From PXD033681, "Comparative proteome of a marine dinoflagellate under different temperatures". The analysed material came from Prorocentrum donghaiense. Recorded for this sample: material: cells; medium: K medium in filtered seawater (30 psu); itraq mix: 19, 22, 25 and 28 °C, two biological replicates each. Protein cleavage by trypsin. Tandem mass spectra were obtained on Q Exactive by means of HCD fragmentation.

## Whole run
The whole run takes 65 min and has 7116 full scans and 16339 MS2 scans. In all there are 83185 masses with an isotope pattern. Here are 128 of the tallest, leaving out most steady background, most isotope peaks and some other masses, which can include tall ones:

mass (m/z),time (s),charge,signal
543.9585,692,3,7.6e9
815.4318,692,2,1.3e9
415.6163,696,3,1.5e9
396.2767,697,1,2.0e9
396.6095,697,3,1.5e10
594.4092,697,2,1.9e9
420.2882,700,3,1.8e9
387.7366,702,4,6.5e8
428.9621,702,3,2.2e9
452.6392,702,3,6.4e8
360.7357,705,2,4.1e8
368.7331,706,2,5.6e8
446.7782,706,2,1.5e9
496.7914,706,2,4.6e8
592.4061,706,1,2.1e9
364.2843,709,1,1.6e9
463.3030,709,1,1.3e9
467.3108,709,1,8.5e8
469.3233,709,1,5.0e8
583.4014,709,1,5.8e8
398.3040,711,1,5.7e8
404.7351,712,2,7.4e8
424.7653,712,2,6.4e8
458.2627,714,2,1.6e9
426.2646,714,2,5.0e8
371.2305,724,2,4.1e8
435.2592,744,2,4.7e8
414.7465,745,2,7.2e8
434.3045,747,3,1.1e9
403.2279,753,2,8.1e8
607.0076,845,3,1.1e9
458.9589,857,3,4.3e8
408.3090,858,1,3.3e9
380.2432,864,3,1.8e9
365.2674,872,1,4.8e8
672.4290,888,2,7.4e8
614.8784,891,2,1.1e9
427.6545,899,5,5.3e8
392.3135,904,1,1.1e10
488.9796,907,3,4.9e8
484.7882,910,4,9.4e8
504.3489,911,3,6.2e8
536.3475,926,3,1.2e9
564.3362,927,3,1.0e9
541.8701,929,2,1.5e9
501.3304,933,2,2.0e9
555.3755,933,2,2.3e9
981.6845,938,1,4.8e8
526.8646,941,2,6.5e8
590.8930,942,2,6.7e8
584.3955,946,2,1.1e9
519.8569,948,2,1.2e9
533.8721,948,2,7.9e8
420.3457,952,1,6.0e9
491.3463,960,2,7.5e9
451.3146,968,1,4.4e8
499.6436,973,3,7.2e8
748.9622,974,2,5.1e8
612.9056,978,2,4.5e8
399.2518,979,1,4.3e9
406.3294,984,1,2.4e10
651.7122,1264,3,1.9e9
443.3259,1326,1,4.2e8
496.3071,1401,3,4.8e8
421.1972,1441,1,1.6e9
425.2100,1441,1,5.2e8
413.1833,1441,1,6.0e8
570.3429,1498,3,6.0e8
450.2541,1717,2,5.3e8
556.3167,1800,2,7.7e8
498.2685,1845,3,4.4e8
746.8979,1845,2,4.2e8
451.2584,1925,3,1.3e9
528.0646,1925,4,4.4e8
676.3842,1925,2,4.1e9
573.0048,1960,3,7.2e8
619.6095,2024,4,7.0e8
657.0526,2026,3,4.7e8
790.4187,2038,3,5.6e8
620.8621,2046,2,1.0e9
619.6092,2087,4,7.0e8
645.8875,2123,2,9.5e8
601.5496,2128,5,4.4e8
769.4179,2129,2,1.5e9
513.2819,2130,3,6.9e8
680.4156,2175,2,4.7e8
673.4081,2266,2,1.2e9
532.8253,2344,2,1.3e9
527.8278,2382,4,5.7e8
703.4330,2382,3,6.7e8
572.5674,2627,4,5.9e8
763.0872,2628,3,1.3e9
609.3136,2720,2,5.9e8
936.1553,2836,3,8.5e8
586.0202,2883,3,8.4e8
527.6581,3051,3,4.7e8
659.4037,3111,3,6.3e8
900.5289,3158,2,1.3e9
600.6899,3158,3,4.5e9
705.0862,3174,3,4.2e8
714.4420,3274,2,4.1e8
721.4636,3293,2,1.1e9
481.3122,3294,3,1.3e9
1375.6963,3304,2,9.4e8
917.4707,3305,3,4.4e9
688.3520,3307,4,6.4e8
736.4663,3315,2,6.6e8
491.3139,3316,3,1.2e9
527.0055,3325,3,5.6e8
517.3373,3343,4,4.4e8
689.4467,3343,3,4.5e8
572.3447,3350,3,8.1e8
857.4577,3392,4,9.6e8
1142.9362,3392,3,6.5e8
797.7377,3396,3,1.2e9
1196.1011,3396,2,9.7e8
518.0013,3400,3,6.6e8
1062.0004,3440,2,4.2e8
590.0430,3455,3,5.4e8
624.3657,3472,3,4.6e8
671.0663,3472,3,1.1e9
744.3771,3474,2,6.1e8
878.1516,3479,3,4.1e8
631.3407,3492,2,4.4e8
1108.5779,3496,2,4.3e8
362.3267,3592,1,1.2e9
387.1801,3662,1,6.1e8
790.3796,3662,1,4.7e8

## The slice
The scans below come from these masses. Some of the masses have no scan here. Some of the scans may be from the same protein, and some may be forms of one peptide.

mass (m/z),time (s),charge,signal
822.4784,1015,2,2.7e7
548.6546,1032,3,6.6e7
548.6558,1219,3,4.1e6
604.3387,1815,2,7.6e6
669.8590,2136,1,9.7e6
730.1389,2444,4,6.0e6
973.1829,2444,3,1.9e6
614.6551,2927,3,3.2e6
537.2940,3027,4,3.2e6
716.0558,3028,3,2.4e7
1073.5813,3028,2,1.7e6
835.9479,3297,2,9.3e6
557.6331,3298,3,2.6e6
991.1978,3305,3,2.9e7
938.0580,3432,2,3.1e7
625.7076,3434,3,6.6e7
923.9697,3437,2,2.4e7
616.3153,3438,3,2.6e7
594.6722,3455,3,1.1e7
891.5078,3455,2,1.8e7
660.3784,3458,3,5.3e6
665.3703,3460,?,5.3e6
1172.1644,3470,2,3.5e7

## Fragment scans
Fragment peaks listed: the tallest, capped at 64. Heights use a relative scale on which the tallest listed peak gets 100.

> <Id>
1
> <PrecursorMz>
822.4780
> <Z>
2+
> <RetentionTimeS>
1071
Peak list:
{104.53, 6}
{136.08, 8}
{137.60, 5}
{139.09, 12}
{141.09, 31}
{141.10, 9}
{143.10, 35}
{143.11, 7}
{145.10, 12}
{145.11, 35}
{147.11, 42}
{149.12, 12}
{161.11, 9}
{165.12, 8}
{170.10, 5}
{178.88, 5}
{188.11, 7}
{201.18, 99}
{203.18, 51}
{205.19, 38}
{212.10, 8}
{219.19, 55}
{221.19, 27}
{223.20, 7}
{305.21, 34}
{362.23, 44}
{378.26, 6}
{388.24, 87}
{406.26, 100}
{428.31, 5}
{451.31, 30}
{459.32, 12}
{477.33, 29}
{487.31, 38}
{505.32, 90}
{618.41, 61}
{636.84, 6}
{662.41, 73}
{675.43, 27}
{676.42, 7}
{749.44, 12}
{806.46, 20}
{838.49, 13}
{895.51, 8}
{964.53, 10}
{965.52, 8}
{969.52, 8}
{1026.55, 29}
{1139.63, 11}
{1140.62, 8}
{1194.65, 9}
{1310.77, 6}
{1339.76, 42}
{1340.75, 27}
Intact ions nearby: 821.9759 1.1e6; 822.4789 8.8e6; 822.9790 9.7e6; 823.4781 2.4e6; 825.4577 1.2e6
Best hit: [iTRAQ8plex]-TVIGYGSPNK[iTRAQ8plex]
Certainty: very strong
From: transketolase (PCOR1329_LOCUS18657, A0ABN9RCM4, Prorocentrum cordatum)
Interpreted peaks: 136.08 is immonium Y | 212.10 is internal-PN | 305.21 is whole tag | 378.26 is a_1 | 406.26 is b_1 | 451.31 is y_1 | 477.33 is a_2 | 487.31 is b_2-H2O | 505.32 is b_2 | 618.41 is b_3 | 662.41 is y_3 | 675.43 is b_4 | 749.44 is y_4 | 806.46 is y_5 | 838.49 is b_5 | 895.51 is b_6 | 964.53 is b_7-H2O | 969.52 is y_6 | 1026.55 is y_7 | 1139.63 is y_8

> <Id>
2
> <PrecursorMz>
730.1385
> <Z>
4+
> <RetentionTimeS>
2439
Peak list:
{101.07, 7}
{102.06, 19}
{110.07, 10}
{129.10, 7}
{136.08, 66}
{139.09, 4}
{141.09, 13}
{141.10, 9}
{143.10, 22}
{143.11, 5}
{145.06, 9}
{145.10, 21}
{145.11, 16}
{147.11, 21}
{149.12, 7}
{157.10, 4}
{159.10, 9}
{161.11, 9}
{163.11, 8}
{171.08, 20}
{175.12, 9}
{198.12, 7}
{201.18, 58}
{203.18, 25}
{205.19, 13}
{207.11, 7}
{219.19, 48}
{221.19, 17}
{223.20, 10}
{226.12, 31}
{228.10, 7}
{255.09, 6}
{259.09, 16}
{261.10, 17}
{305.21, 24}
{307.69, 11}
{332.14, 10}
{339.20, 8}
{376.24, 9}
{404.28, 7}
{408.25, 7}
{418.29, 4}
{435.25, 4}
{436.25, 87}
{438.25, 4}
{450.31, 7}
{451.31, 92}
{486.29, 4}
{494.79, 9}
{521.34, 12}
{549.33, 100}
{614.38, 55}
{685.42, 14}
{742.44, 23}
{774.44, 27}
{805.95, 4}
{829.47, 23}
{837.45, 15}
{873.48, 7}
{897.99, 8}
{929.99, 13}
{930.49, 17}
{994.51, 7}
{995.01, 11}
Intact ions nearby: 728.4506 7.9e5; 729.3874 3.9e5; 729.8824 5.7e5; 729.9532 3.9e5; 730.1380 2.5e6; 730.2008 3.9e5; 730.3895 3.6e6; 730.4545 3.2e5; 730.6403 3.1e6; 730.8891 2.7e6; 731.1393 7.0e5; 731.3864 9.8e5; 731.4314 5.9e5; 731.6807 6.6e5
Best hit: [iTRAQ8plex]-MIPDLTVIRPADGNEC[Carbamidomethyl]SGAYK[iTRAQ8plex] as its M+2 isotope
Certainty: strong
From: a variant or close relative of transketolase (PCOR1329_LOCUS18657, A0ABN9RCM4, Prorocentrum cordatum)
Interpreted peaks: 102.06 is immonium E | 136.08 is immonium Y | 145.06 is internal-SG | 305.21 is whole tag | 307.69 is y_2²⁺ | 408.25 is a_1 | 436.25 is b_1 | 451.31 is y_1 | 549.33 is b_2 | 614.38 is y_2 | 685.42 is y_3 | 742.44 is y_4 | 829.47 is y_5

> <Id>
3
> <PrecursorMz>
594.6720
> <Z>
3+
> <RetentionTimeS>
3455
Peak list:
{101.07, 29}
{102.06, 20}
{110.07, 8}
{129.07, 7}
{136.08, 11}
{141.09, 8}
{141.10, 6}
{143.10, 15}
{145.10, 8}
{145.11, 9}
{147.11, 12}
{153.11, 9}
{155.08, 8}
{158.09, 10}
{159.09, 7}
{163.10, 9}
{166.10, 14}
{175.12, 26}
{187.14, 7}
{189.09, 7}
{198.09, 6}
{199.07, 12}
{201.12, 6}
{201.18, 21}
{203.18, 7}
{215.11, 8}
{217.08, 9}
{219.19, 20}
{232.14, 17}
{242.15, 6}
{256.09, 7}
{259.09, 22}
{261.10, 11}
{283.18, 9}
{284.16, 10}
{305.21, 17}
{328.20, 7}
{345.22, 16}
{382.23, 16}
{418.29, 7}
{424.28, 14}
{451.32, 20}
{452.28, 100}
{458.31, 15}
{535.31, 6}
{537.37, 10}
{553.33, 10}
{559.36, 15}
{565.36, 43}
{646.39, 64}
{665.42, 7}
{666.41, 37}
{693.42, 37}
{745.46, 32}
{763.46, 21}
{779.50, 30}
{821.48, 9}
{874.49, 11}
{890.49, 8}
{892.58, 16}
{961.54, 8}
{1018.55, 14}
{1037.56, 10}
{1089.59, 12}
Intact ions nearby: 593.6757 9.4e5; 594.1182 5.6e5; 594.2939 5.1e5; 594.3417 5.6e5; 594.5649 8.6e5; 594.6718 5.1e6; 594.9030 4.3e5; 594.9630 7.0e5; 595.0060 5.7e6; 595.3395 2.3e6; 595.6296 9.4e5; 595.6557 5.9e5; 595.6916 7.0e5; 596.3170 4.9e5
Best hit: [iTRAQ8plex]-FLQAGSEVSTLLGR
Certainty: very strong
From: H(+)-transporting two-sector ATPase (atpB, A8CCZ5, Prorocentrum micans)
Interpreted peaks: 101.07 is immonium Q | 102.06 is immonium E | 129.07 is internal-AG | 158.09 is y_1-NH3 | 175.12 is y_1 | 189.09 is internal-ST | 199.07 is internal-SE-H2O | 215.11 is y_2-NH3 | 217.08 is internal-SE | 232.14 is y_2 | 242.15 is internal-LQ | 305.21 is whole tag | 328.20 is y_3-NH3 | 345.22 is y_3 | 424.28 is a_1 | 452.28 is b_1 | 458.31 is y_4 | 537.37 is a_2 | 559.36 is y_5 | 565.36 is b_2 | 646.39 is y_6 | 693.42 is b_3 | 745.46 is y_7 | 821.48 is b_5 | 874.49 is y_8 | 961.54 is y_9 | 1018.55 is y_10 | 1037.56 is b_7 | 1089.59 is y_11

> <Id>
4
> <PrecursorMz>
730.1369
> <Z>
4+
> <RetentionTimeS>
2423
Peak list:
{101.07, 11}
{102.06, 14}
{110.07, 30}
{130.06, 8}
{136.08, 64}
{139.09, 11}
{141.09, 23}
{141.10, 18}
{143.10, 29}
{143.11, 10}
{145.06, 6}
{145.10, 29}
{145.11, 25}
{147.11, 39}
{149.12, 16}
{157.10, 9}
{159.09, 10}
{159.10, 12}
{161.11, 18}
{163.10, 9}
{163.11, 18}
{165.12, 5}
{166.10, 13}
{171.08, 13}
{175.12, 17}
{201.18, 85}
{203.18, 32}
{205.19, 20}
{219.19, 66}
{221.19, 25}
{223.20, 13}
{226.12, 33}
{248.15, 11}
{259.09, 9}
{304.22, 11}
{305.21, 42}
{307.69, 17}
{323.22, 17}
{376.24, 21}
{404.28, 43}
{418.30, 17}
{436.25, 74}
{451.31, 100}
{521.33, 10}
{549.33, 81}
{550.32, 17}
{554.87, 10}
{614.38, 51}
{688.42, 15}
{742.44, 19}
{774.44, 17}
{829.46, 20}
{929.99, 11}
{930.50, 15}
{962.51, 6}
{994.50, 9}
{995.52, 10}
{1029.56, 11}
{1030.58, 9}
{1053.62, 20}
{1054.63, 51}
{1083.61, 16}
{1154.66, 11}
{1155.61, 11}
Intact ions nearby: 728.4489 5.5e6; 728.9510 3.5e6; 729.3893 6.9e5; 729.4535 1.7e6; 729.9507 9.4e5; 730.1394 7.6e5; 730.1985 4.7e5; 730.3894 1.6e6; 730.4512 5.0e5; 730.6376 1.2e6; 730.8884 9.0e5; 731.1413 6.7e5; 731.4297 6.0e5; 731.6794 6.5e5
Best hit: [iTRAQ8plex]-MIPDLTVIRPADGNEC[Carbamidomethyl]SGAYK[iTRAQ8plex] as its M+2 isotope
Certainty: moderate
From: a variant or close relative of transketolase (PCOR1329_LOCUS18657, A0ABN9RCM4, Prorocentrum cordatum), if the peptide is right
Interpreted peaks: 102.06 is immonium E | 136.08 is immonium Y | 307.69 is y_2²⁺ | 436.25 is b_1 | 451.31 is y_1 | 521.33 is a_2 | 549.33 is b_2 | 614.38 is y_2 | 742.44 is y_4 | 829.46 is y_5

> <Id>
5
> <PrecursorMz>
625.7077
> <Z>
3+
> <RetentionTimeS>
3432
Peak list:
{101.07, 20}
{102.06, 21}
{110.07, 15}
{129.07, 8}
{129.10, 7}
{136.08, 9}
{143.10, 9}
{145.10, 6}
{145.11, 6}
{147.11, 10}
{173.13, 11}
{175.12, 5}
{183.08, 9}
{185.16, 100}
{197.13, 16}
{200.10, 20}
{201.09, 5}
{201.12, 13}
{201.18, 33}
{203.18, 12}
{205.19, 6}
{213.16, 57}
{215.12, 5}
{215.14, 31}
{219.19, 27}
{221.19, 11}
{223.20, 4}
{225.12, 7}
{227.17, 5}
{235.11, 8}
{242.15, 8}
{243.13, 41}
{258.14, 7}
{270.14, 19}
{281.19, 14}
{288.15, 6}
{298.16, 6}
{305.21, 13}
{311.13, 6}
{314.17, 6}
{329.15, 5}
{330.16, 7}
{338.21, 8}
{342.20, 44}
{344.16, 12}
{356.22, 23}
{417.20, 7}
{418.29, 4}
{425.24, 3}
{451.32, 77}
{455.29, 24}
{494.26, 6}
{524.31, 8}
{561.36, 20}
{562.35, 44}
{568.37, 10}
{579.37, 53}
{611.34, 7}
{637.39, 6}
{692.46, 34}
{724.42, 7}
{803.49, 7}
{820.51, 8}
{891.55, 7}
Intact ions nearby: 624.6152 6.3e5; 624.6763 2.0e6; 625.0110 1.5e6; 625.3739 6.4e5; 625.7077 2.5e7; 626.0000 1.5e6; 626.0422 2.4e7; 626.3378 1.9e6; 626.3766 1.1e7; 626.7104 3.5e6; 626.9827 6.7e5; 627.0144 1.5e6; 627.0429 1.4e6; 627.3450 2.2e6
Best hit: VIELLSSLEAQIQK[iTRAQ8plex]
Certainty: very strong
From: Uncharacterized protein (PCOR1329_LOCUS79457, A0ABN9XT76, Prorocentrum cordatum)
Interpreted peaks: 101.07 is immonium Q | 102.06 is immonium E | 173.13 is internal-LS-CO | 183.08 is internal-EA-H2O | 185.16 is a_2 | 200.10 is internal-AQ | 201.09 is internal-EA | 201.12 is internal-LS | 213.16 is b_2 | 215.14 is internal-IE-CO | 225.12 is internal-IE-H2O | 227.17 is internal-LL | 242.15 is internal-QI | 243.13 is internal-IE | 270.14 is internal-LSS-H2O | 288.15 is internal-LSS | 305.21 is whole tag | 311.13 is internal-EAQ-H2O | 314.17 is internal-LEA | 329.15 is internal-EAQ | 330.16 is internal-SLE | 338.21 is internal-IEL-H2O | 342.20 is b_3 | 356.22 is internal-IEL | 417.20 is internal-SSLE | 451.32 is y_1 | 455.29 is b_4 | 562.35 is y_2-NH3 | 568.37 is b_5 | 579.37 is y_2 | 637.39 is b_6-H2O | 692.46 is y_3 | 724.42 is b_7-H2O | 803.49 is y_4-NH3 | 820.51 is y_4 | 891.55 is y_5

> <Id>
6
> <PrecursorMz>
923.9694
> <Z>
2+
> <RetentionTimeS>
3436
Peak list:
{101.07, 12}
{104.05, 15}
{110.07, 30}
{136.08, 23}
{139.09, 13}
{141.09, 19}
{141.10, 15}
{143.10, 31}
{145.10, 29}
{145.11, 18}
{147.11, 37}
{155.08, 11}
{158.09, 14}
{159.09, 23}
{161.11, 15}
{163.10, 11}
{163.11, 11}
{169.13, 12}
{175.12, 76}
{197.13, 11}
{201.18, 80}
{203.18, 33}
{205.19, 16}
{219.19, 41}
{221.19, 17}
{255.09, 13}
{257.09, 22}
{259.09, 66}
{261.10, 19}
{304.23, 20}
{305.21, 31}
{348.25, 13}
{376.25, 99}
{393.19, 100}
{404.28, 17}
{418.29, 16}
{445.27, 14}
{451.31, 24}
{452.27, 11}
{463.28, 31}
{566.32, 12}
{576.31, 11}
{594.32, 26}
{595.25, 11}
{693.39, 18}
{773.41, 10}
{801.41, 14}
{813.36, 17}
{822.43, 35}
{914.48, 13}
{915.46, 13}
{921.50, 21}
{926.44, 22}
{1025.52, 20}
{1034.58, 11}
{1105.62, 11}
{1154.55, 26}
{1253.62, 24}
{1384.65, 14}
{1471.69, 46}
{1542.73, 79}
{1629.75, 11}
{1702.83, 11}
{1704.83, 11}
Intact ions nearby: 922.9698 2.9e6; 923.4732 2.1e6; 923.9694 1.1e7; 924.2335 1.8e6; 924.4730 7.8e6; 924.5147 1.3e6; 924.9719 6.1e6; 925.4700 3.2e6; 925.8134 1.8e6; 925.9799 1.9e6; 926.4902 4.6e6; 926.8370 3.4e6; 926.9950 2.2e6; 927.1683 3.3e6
Best hit: [iTRAQ8plex]-ASMVEVLAFSDSMR
Certainty: very strong
From: EF-hand domain-containing protein (PCOR1329_LOCUS67111, A0ABN9WGG6, Prorocentrum cordatum)
Interpreted peaks: 104.05 is immonium M | 158.09 is y_1-NH3 | 175.12 is y_1 | 305.21 is whole tag | 348.25 is a_1 | 376.25 is b_1 | 393.19 is y_3 | 445.27 is b_2-H2O | 463.28 is b_2 | 566.32 is a_3 | 576.31 is b_3-H2O | 594.32 is b_3 | 595.25 is y_5 | 693.39 is b_4 | 813.36 is y_7 | 822.43 is b_5 | 915.46 is precursor-NH3²⁺ | 921.50 is b_6 | 926.44 is y_8 | 1025.52 is y_9 | 1034.58 is b_7 | 1105.62 is b_8 | 1154.55 is y_10 | 1253.62 is y_11 | 1384.65 is y_12 | 1471.69 is y_13

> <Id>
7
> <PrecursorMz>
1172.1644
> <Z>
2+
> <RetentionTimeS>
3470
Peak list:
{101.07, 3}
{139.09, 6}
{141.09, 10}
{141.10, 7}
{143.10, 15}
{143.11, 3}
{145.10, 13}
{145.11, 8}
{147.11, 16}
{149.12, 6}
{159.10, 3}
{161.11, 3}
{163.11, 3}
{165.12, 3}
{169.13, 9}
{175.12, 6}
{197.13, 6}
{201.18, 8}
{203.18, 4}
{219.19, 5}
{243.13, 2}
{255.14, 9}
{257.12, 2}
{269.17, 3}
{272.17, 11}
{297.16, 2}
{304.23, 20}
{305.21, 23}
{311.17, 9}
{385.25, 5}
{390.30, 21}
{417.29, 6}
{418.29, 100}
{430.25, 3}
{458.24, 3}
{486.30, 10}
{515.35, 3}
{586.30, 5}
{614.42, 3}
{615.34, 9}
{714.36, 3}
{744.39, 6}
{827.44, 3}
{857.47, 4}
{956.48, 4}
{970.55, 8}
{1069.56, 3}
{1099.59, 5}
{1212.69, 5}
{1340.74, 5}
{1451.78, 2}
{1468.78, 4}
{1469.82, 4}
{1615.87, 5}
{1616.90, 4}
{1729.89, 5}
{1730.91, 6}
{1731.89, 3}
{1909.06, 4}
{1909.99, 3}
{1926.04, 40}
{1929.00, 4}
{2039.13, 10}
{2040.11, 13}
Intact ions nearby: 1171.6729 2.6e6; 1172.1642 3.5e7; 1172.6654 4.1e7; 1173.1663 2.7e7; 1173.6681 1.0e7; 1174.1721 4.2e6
Best hit: [iTRAQ8plex]-LPVNFQQLELIEETLPR
Certainty: very strong
From: Uncharacterized protein (PCOR1329_LOCUS33550, A0ABN9SXL7, Prorocentrum cordatum)
Interpreted peaks: 101.07 is immonium Q | 169.13 is internal-PV-CO | 175.12 is y_1 | 197.13 is internal-PV | 243.13 is internal-LE | 255.14 is y_2-NH3 | 257.12 is internal-QQ | 272.17 is y_2 | 305.21 is whole tag | 311.17 is internal-PVN | 385.25 is y_3 | 390.30 is a_1 | 418.29 is b_1 | 458.24 is internal-PVNF | 486.30 is y_4 | 515.35 is b_2 | 586.30 is internal-PVNFQ | 614.42 is b_3 | 615.34 is y_5 | 714.36 is internal-PVNFQQ | 744.39 is y_6 | 857.47 is y_7 | 970.55 is y_8 | 1099.59 is y_9 | 1212.69 is y_10 | 1340.74 is y_11 | 1451.78 is y_12-NH3 | 1468.78 is y_12 | 1469.82 is b_10-NH3 | 1615.87 is y_13 | 1729.89 is y_14 | 1926.04 is y_16

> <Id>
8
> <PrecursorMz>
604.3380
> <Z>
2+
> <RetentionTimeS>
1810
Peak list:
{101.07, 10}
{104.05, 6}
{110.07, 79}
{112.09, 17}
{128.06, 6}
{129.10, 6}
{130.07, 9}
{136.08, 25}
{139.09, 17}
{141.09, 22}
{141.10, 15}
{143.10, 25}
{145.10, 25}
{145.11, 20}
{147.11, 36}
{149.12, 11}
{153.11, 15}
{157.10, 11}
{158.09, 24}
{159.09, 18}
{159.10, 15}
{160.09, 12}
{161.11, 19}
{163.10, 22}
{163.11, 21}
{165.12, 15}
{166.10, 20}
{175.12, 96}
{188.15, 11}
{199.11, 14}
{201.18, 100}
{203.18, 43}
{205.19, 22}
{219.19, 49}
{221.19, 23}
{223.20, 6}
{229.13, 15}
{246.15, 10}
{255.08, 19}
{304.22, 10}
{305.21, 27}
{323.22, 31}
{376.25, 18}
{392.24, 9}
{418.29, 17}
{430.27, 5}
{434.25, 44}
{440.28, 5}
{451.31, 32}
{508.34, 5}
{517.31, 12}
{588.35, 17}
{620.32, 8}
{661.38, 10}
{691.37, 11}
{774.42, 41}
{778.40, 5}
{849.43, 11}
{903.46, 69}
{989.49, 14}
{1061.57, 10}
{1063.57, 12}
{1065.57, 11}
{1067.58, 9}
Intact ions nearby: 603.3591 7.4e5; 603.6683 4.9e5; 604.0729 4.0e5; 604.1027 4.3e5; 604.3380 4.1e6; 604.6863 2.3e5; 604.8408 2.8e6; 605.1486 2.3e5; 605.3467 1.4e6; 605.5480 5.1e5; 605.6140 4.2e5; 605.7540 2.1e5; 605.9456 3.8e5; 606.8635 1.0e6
Best hit: [iTRAQ8plex]-EWASAIAR
Certainty: strong
From: Uncharacterized protein (PCOR1329_LOCUS34936, A0ABN9T368, Prorocentrum cordatum)
Interpreted peaks: 112.09 is immonium R-NH3 | 158.09 is y_1-NH3 | 159.09 is immonium W | 175.12 is y_1 | 229.13 is y_2-NH3 | 246.15 is y_2 | 430.27 is y_4 | 434.25 is b_1 | 517.31 is y_5 | 588.35 is y_6 | 620.32 is b_2 | 691.37 is b_3 | 774.42 is y_7 | 778.40 is b_4 | 849.43 is b_5

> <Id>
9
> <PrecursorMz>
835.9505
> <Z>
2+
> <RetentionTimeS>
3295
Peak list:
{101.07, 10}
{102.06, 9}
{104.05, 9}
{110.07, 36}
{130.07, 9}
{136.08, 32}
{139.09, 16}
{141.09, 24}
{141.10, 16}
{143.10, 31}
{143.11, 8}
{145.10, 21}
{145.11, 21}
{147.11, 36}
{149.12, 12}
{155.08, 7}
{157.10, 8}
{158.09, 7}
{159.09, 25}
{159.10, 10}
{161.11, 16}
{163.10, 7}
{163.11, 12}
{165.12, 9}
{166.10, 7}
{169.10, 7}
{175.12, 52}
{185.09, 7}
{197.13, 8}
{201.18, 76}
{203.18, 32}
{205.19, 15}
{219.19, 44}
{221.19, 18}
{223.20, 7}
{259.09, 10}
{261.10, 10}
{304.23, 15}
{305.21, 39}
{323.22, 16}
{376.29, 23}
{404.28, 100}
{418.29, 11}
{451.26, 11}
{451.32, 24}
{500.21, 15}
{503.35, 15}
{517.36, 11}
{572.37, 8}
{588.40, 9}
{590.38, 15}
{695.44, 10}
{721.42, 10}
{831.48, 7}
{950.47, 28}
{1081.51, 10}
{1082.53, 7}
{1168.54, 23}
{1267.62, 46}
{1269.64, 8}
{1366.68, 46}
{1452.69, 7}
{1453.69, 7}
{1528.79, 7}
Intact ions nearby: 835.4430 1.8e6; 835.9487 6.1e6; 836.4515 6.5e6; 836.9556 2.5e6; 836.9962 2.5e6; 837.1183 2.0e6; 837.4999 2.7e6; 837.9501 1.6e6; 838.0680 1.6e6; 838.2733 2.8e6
Best hit: [iTRAQ8plex]-VVSMPSWELYR
Certainty: strong
From: a variant or close relative of transketolase (PCOR1329_LOCUS18657, A0ABN9RCM4, Prorocentrum cordatum)
Interpreted peaks: 102.06 is immonium E | 104.05 is immonium M | 136.08 is immonium Y | 158.09 is y_1-NH3 | 159.09 is immonium W | 175.12 is y_1 | 305.21 is whole tag | 376.29 is a_1 | 404.28 is b_1 | 451.26 is y_3 | 500.21 is internal-PSWE | 503.35 is b_2 | 572.37 is b_3-H2O | 590.38 is b_3 | 721.42 is b_4 | 950.47 is y_7 | 1081.51 is y_8 | 1168.54 is y_9 | 1267.62 is y_10

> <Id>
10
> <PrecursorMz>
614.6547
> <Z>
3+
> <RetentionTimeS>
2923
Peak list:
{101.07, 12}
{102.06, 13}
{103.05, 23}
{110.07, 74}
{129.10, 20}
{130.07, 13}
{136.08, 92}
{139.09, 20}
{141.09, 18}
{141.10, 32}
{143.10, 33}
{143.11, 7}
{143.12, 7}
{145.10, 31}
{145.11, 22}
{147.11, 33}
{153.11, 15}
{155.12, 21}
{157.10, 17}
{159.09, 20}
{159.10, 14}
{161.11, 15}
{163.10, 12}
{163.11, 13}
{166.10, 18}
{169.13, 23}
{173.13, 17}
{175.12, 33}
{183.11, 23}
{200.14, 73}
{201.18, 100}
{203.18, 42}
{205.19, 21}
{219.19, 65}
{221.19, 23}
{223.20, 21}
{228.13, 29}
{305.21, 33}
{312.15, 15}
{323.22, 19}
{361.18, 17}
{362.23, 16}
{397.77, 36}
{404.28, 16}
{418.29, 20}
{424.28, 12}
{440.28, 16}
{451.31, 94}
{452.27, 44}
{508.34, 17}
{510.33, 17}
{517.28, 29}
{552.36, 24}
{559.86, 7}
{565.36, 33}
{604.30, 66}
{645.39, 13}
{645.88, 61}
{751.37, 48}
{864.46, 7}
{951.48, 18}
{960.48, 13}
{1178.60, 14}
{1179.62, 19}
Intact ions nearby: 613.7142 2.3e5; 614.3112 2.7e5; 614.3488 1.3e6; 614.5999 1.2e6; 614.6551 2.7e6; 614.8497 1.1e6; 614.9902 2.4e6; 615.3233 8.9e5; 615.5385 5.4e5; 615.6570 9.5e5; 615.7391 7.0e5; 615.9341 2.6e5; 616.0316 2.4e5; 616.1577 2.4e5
Best hit: NLAVEHGGLSLFSGVGER
Certainty: very strong
From: H(+)-transporting two-sector ATPase (atpB, A8CCZ5, Prorocentrum micans)
Interpreted peaks: 102.06 is immonium E | 110.07 is immonium H | 175.12 is y_1 | 200.14 is a_2 | 228.13 is b_2 | 361.18 is y_3 | 517.28 is y_5 | 604.30 is y_6 | 751.37 is y_7 | 864.46 is y_8 | 951.48 is y_9 | 960.48 is b_10-H2O | 1178.60 is y_12

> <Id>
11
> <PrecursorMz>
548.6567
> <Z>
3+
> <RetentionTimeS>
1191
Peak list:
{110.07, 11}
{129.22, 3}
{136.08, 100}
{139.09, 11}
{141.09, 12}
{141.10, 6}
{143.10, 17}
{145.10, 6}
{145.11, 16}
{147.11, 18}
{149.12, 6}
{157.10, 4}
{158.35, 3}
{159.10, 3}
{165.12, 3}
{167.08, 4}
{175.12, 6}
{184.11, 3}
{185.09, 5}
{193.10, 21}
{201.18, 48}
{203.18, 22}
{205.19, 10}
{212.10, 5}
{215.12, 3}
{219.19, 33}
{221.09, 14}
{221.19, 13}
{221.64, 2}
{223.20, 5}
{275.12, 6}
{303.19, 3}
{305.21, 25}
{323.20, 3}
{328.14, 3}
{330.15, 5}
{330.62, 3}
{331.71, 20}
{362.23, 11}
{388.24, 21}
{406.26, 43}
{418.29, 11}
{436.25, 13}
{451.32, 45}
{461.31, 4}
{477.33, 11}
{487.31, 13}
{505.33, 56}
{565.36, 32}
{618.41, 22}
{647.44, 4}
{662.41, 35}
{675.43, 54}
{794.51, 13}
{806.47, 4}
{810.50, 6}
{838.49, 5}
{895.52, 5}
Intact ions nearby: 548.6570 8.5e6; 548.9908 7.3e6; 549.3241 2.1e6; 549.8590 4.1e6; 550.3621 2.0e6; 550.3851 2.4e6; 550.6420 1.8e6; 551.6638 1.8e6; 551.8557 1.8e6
Same neutral mass as scan 1, at another charge, but 2 min later. The peaks in common include scan 1's b_2, b_3, b_4, b_5, b_6, y_1, y_3 and y_5.
Best hit: [iTRAQ8plex]-TVIGYGSPNK[iTRAQ8plex]
Certainty: very strong
From: transketolase (PCOR1329_LOCUS18657, A0ABN9RCM4, Prorocentrum cordatum)
Interpreted peaks: 136.08 is immonium Y | 157.10 is internal-SP-CO | 167.08 is internal-SP-H2O | 184.11 is internal-PN-CO | 185.09 is internal-SP | 193.10 is internal-GY-CO | 212.10 is internal-PN | 221.09 is internal-GY | 305.21 is whole tag | 323.20 is y_3-NH3²⁺ | 331.71 is y_3²⁺ | 406.26 is b_1 | 451.32 is y_1 | 477.33 is a_2 | 487.31 is b_2-H2O | 505.33 is b_2 | 565.36 is y_2 | 618.41 is b_3 | 647.44 is a_4 | 662.41 is y_3 | 675.43 is b_4 | 806.47 is y_5 | 810.50 is a_5 | 838.49 is b_5 | 895.52 is b_6

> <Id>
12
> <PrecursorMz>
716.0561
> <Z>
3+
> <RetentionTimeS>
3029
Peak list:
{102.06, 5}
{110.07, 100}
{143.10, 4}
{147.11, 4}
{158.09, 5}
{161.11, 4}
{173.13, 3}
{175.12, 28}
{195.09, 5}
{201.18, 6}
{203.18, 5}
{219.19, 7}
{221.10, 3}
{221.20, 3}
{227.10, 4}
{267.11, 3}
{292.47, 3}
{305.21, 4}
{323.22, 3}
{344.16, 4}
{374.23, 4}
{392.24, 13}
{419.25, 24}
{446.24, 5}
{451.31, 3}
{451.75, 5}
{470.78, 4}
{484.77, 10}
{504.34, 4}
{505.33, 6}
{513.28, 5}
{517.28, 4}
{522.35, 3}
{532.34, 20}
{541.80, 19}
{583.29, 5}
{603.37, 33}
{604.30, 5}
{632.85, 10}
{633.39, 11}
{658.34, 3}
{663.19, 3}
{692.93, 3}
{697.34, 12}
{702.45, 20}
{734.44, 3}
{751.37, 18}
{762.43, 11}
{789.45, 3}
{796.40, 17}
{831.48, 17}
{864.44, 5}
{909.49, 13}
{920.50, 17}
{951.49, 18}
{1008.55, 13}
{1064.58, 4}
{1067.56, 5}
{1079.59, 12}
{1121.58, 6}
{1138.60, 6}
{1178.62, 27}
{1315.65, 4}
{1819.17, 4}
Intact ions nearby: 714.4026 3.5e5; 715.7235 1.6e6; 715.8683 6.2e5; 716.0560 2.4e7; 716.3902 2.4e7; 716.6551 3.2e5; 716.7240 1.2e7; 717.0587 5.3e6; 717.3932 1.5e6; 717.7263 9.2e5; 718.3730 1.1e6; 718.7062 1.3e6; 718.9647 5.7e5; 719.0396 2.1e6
Relative to scan 10, the neutral mass is about 304.20 Da heavier. Shared peaks include scan 10's y_1, y_5, y_6, y_7, y_8, y_9 and y_12. Shifted by that mass: scan 10's b_2 to 532.34.
Best hit: [iTRAQ8plex]-NLAVEHGGLSLFSGVGER
Certainty: very strong
From: H(+)-transporting two-sector ATPase (atpB, A8CCZ5, Prorocentrum micans)
Interpreted peaks: 102.06 is immonium E | 110.07 is immonium H | 158.09 is y_1-NH3 | 175.12 is y_1 | 195.09 is internal-HG | 267.11 is internal-EH | 344.16 is y_3-NH3 | 419.25 is b_1 | 484.77 is b_6²⁺ | 504.34 is a_2 | 513.28 is b_7²⁺ | 517.28 is y_5 | 532.34 is b_2 | 541.80 is b_8²⁺ | 603.37 is b_3 | 604.30 is y_6 | 632.85 is b_10-H2O²⁺ | 658.34 is y_13²⁺ | 702.45 is b_4 | 751.37 is y_7 | 831.48 is b_5 | 864.44 is y_8 | 951.49 is y_9 | 1008.55 is b_7-NH3 | 1064.58 is y_10 | 1121.58 is y_11 | 1178.62 is y_12 | 1315.65 is y_13

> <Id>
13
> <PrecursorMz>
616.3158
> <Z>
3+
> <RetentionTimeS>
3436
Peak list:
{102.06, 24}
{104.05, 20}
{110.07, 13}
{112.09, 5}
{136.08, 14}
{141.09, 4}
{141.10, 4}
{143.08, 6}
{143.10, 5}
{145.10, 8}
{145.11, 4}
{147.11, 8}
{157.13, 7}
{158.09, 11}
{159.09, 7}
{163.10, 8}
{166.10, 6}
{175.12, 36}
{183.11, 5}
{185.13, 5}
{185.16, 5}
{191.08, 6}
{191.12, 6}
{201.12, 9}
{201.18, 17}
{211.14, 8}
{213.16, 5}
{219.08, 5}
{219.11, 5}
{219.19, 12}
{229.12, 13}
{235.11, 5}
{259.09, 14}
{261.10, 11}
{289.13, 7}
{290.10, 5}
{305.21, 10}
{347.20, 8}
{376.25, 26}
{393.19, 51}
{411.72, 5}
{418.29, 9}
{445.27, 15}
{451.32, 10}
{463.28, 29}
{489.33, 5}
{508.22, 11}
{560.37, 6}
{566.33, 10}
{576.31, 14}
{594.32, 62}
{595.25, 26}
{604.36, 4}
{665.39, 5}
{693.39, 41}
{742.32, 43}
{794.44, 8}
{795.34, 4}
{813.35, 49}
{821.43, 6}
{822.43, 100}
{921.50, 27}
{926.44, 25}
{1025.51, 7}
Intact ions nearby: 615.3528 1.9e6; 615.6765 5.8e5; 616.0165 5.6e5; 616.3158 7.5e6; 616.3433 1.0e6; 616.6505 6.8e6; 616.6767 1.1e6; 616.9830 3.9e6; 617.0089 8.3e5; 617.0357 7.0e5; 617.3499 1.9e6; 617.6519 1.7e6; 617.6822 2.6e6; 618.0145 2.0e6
Same neutral mass as scan 6, at another charge and at about the same time. Shared peaks include scan 6's b_5, b_6, y_1, y_3, y_5, y_7, y_8 and y_9.
Best hit: [iTRAQ8plex]-ASMVEVLAFSDSMR
Certainty: very strong
From: EF-hand domain-containing protein (PCOR1329_LOCUS67111, A0ABN9WGG6, Prorocentrum cordatum)
Interpreted peaks: 102.06 is immonium E | 104.05 is immonium M | 112.09 is immonium R-NH3 | 157.13 is internal-LA-CO | 158.09 is y_1-NH3 | 175.12 is y_1 | 185.13 is internal-LA | 185.16 is internal-VL-CO | 191.08 is internal-SM-CO | 191.12 is internal-AF-CO | 201.12 is internal-VE-CO | 213.16 is internal-VL | 219.08 is internal-SM | 219.11 is internal-AF | 229.12 is internal-VE | 235.11 is internal-FS | 289.13 is y_2-NH3 | 290.10 is internal-SDS | 305.21 is whole tag | 376.25 is b_1 | 393.19 is y_3 | 445.27 is b_2-H2O | 463.28 is b_2 | 508.22 is y_4 | 566.33 is a_3 | 576.31 is b_3-H2O | 594.32 is b_3 | 595.25 is y_5 | 665.39 is a_4 | 693.39 is b_4 | 742.32 is y_6 | 794.44 is a_5 | 795.34 is y_7-H2O | 813.35 is y_7 | 822.43 is b_5 | 921.50 is b_6 | 926.44 is y_8 | 1025.51 is y_9

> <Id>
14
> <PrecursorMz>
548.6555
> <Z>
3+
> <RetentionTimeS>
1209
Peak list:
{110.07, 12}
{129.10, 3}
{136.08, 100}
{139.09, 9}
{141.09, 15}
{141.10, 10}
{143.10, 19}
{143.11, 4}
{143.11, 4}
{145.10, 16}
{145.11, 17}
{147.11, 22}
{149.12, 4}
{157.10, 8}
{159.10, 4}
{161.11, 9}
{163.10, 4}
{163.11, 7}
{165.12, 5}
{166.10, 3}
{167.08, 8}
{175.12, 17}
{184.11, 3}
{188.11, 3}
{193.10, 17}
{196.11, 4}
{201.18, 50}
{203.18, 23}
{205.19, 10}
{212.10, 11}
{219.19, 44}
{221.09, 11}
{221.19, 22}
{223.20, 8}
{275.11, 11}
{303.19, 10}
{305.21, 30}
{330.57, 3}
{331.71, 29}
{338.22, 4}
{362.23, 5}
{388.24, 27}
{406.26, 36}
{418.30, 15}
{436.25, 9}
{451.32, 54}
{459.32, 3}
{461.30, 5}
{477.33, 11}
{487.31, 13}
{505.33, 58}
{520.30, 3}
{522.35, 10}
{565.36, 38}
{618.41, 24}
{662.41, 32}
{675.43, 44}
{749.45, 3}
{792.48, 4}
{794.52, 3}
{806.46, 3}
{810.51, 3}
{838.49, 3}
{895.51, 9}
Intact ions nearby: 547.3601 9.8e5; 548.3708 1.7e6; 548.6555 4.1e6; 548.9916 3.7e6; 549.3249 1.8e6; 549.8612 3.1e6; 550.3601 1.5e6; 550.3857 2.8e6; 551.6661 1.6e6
The same neutral mass as scan 1, in a different charge state, but 2 min later. Recurring here: that scan's b_3, b_4, b_5, b_6, y_1, y_3, y_4 and y_5.
Best hit: [iTRAQ8plex]-TVIGYGSPNK[iTRAQ8plex]
Certainty: very strong
From: transketolase (PCOR1329_LOCUS18657, A0ABN9RCM4, Prorocentrum cordatum)
Interpreted peaks: 136.08 is immonium Y | 184.11 is internal-PN-CO | 193.10 is internal-GY-CO | 212.10 is internal-PN | 221.09 is internal-GY | 305.21 is whole tag | 331.71 is y_3²⁺ | 406.26 is b_1 | 451.32 is y_1 | 477.33 is a_2 | 487.31 is b_2-H2O | 505.33 is b_2 | 565.36 is y_2 | 618.41 is b_3 | 662.41 is y_3 | 675.43 is b_4 | 749.45 is y_4 | 806.46 is y_5 | 838.49 is b_5 | 895.51 is b_6

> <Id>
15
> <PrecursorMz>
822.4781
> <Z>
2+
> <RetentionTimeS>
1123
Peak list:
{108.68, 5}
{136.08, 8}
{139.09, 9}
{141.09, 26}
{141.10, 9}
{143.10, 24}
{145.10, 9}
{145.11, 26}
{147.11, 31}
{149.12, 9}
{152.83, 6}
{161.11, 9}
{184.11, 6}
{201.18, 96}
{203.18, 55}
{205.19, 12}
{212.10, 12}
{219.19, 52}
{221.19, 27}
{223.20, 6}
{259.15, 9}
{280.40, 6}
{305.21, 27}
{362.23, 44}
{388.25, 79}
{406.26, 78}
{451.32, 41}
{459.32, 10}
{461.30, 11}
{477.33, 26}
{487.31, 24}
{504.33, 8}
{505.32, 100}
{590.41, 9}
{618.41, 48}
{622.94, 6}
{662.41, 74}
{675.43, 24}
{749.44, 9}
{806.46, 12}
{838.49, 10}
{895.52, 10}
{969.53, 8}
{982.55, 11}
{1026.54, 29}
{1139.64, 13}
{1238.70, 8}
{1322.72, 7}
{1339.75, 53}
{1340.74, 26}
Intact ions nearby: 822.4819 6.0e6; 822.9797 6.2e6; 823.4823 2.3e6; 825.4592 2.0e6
The same precursor as scan 1. The peaks in common include scan 1's b_5, b_6, y_1, y_3, y_4, y_5, y_6 and y_7.
Best hit: [iTRAQ8plex]-TVIGYGSPNK[iTRAQ8plex]
Certainty: very strong
From: transketolase (PCOR1329_LOCUS18657, A0ABN9RCM4, Prorocentrum cordatum)
Interpreted peaks: 136.08 is immonium Y | 184.11 is internal-PN-CO | 212.10 is internal-PN | 305.21 is whole tag | 406.26 is b_1 | 451.32 is y_1 | 477.33 is a_2 | 487.31 is b_2-H2O | 505.32 is b_2 | 590.41 is a_3 | 618.41 is b_3 | 662.41 is y_3 | 675.43 is b_4 | 749.44 is y_4 | 806.46 is y_5 | 838.49 is b_5 | 895.52 is b_6 | 969.53 is y_6 | 982.55 is b_7 | 1026.54 is y_7 | 1238.70 is y_9

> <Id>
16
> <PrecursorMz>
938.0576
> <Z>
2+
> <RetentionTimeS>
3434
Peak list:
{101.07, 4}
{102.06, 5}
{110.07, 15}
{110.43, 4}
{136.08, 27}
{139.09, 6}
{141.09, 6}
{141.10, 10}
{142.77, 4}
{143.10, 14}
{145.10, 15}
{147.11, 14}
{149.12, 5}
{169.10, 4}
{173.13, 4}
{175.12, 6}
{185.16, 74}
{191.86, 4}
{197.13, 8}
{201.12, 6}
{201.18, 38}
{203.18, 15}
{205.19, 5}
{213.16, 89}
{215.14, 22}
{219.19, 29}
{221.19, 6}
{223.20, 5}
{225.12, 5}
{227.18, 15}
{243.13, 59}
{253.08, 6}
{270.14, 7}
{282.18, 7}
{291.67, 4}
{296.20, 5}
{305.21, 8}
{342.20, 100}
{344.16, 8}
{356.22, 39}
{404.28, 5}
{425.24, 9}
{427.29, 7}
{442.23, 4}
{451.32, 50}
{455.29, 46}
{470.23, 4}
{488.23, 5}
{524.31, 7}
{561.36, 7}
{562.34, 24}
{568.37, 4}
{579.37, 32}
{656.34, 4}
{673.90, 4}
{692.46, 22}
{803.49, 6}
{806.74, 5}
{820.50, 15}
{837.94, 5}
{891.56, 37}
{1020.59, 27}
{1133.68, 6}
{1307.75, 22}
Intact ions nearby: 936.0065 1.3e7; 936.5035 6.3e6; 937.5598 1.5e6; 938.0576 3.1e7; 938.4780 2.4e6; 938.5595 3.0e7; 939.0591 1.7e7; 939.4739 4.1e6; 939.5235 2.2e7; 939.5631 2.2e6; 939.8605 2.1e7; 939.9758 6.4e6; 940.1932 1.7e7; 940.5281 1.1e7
Same neutral mass as scan 5, at another charge and at about the same time. Shared peaks include scan 5's b_2, b_3, b_4, b_5, y_1, y_2, y_3 and y_5.
Best hit: VIELLSSLEAQIQK[iTRAQ8plex]
Certainty: very strong
From: Uncharacterized protein (PCOR1329_LOCUS79457, A0ABN9XT76, Prorocentrum cordatum)
Interpreted peaks: 101.07 is immonium Q | 102.06 is immonium E | 173.13 is internal-LS-CO | 185.16 is a_2 | 201.12 is internal-LS | 213.16 is b_2 | 215.14 is internal-IE-CO | 225.12 is internal-IE-H2O | 227.18 is internal-LL | 243.13 is internal-IE | 305.21 is whole tag | 342.20 is b_3 | 356.22 is internal-IEL | 427.29 is a_4 | 442.23 is internal-LEAQ | 451.32 is y_1 | 455.29 is b_4 | 561.36 is y_2-H2O | 562.34 is y_2-NH3 | 568.37 is b_5 | 579.37 is y_2 | 692.46 is y_3 | 803.49 is y_4-NH3 | 891.56 is y_5 | 1020.59 is y_6 | 1133.68 is y_7 | 1307.75 is y_9

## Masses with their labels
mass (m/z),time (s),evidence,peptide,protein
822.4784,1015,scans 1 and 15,[iTRAQ8plex]-TVIGYGSPNK[iTRAQ8plex],transketolase (A0ABN9RCM4)
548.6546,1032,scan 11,[iTRAQ8plex]-TVIGYGSPNK[iTRAQ8plex],transketolase (A0ABN9RCM4)
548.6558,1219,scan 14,[iTRAQ8plex]-TVIGYGSPNK[iTRAQ8plex],transketolase (A0ABN9RCM4)
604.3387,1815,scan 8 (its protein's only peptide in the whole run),[iTRAQ8plex]-EWASAIAR,Uncharacterized protein (A0ABN9T368) (rests on one peptide)
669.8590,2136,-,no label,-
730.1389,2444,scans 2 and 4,[iTRAQ8plex]-MIPDLTVIRPADGNEC[Carbamidomethyl]SGAYK[iTRAQ8plex] as its M+2 isotope,a variant or close relative of transketolase (A0ABN9RCM4)
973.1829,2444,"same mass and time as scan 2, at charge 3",[iTRAQ8plex]-MIPDLTVIRPADGNEC[Carbamidomethyl]SGAYK[iTRAQ8plex] as its M+2 isotope,a variant or close relative of transketolase (A0ABN9RCM4)
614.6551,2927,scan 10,NLAVEHGGLSLFSGVGER,atpB
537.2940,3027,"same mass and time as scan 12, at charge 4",[iTRAQ8plex]-NLAVEHGGLSLFSGVGER,atpB
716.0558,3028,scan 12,[iTRAQ8plex]-NLAVEHGGLSLFSGVGER,atpB
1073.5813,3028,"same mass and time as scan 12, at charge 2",[iTRAQ8plex]-NLAVEHGGLSLFSGVGER,atpB
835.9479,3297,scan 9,[iTRAQ8plex]-VVSMPSWELYR,a variant or close relative of transketolase (A0ABN9RCM4)
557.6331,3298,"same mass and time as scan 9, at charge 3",[iTRAQ8plex]-VVSMPSWELYR,a variant or close relative of transketolase (A0ABN9RCM4)
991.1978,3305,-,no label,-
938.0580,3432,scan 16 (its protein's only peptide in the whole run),VIELLSSLEAQIQK[iTRAQ8plex],Uncharacterized protein (A0ABN9XT76) (rests on one peptide)
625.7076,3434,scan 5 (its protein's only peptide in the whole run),VIELLSSLEAQIQK[iTRAQ8plex],Uncharacterized protein (A0ABN9XT76) (rests on one peptide)
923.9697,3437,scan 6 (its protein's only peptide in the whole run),[iTRAQ8plex]-ASMVEVLAFSDSMR,EF-hand domain-containing protein (A0ABN9WGG6) (rests on one peptide)
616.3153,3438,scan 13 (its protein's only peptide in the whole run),[iTRAQ8plex]-ASMVEVLAFSDSMR,EF-hand domain-containing protein (A0ABN9WGG6) (rests on one peptide)
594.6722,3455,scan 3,[iTRAQ8plex]-FLQAGSEVSTLLGR,atpB
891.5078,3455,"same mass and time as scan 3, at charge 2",[iTRAQ8plex]-FLQAGSEVSTLLGR,atpB
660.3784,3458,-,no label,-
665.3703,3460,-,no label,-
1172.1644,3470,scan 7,[iTRAQ8plex]-LPVNFQQLELIEETLPR,Uncharacterized protein (A0ABN9SXL7)

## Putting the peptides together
- Scans 1, 2, 9, 11, 14 and 15: 3 peptides of transketolase (PCOR1329_LOCUS18657, A0ABN9RCM4, Prorocentrum cordatum) or of its close relatives. Scan 4 may belong here too.
- Scans 3, 10 and 12: 2 peptides of H(+)-transporting two-sector ATPase (atpB, A8CCZ5, Prorocentrum micans). These scans cover residues 8-25 and 113-126 of its 267 residues.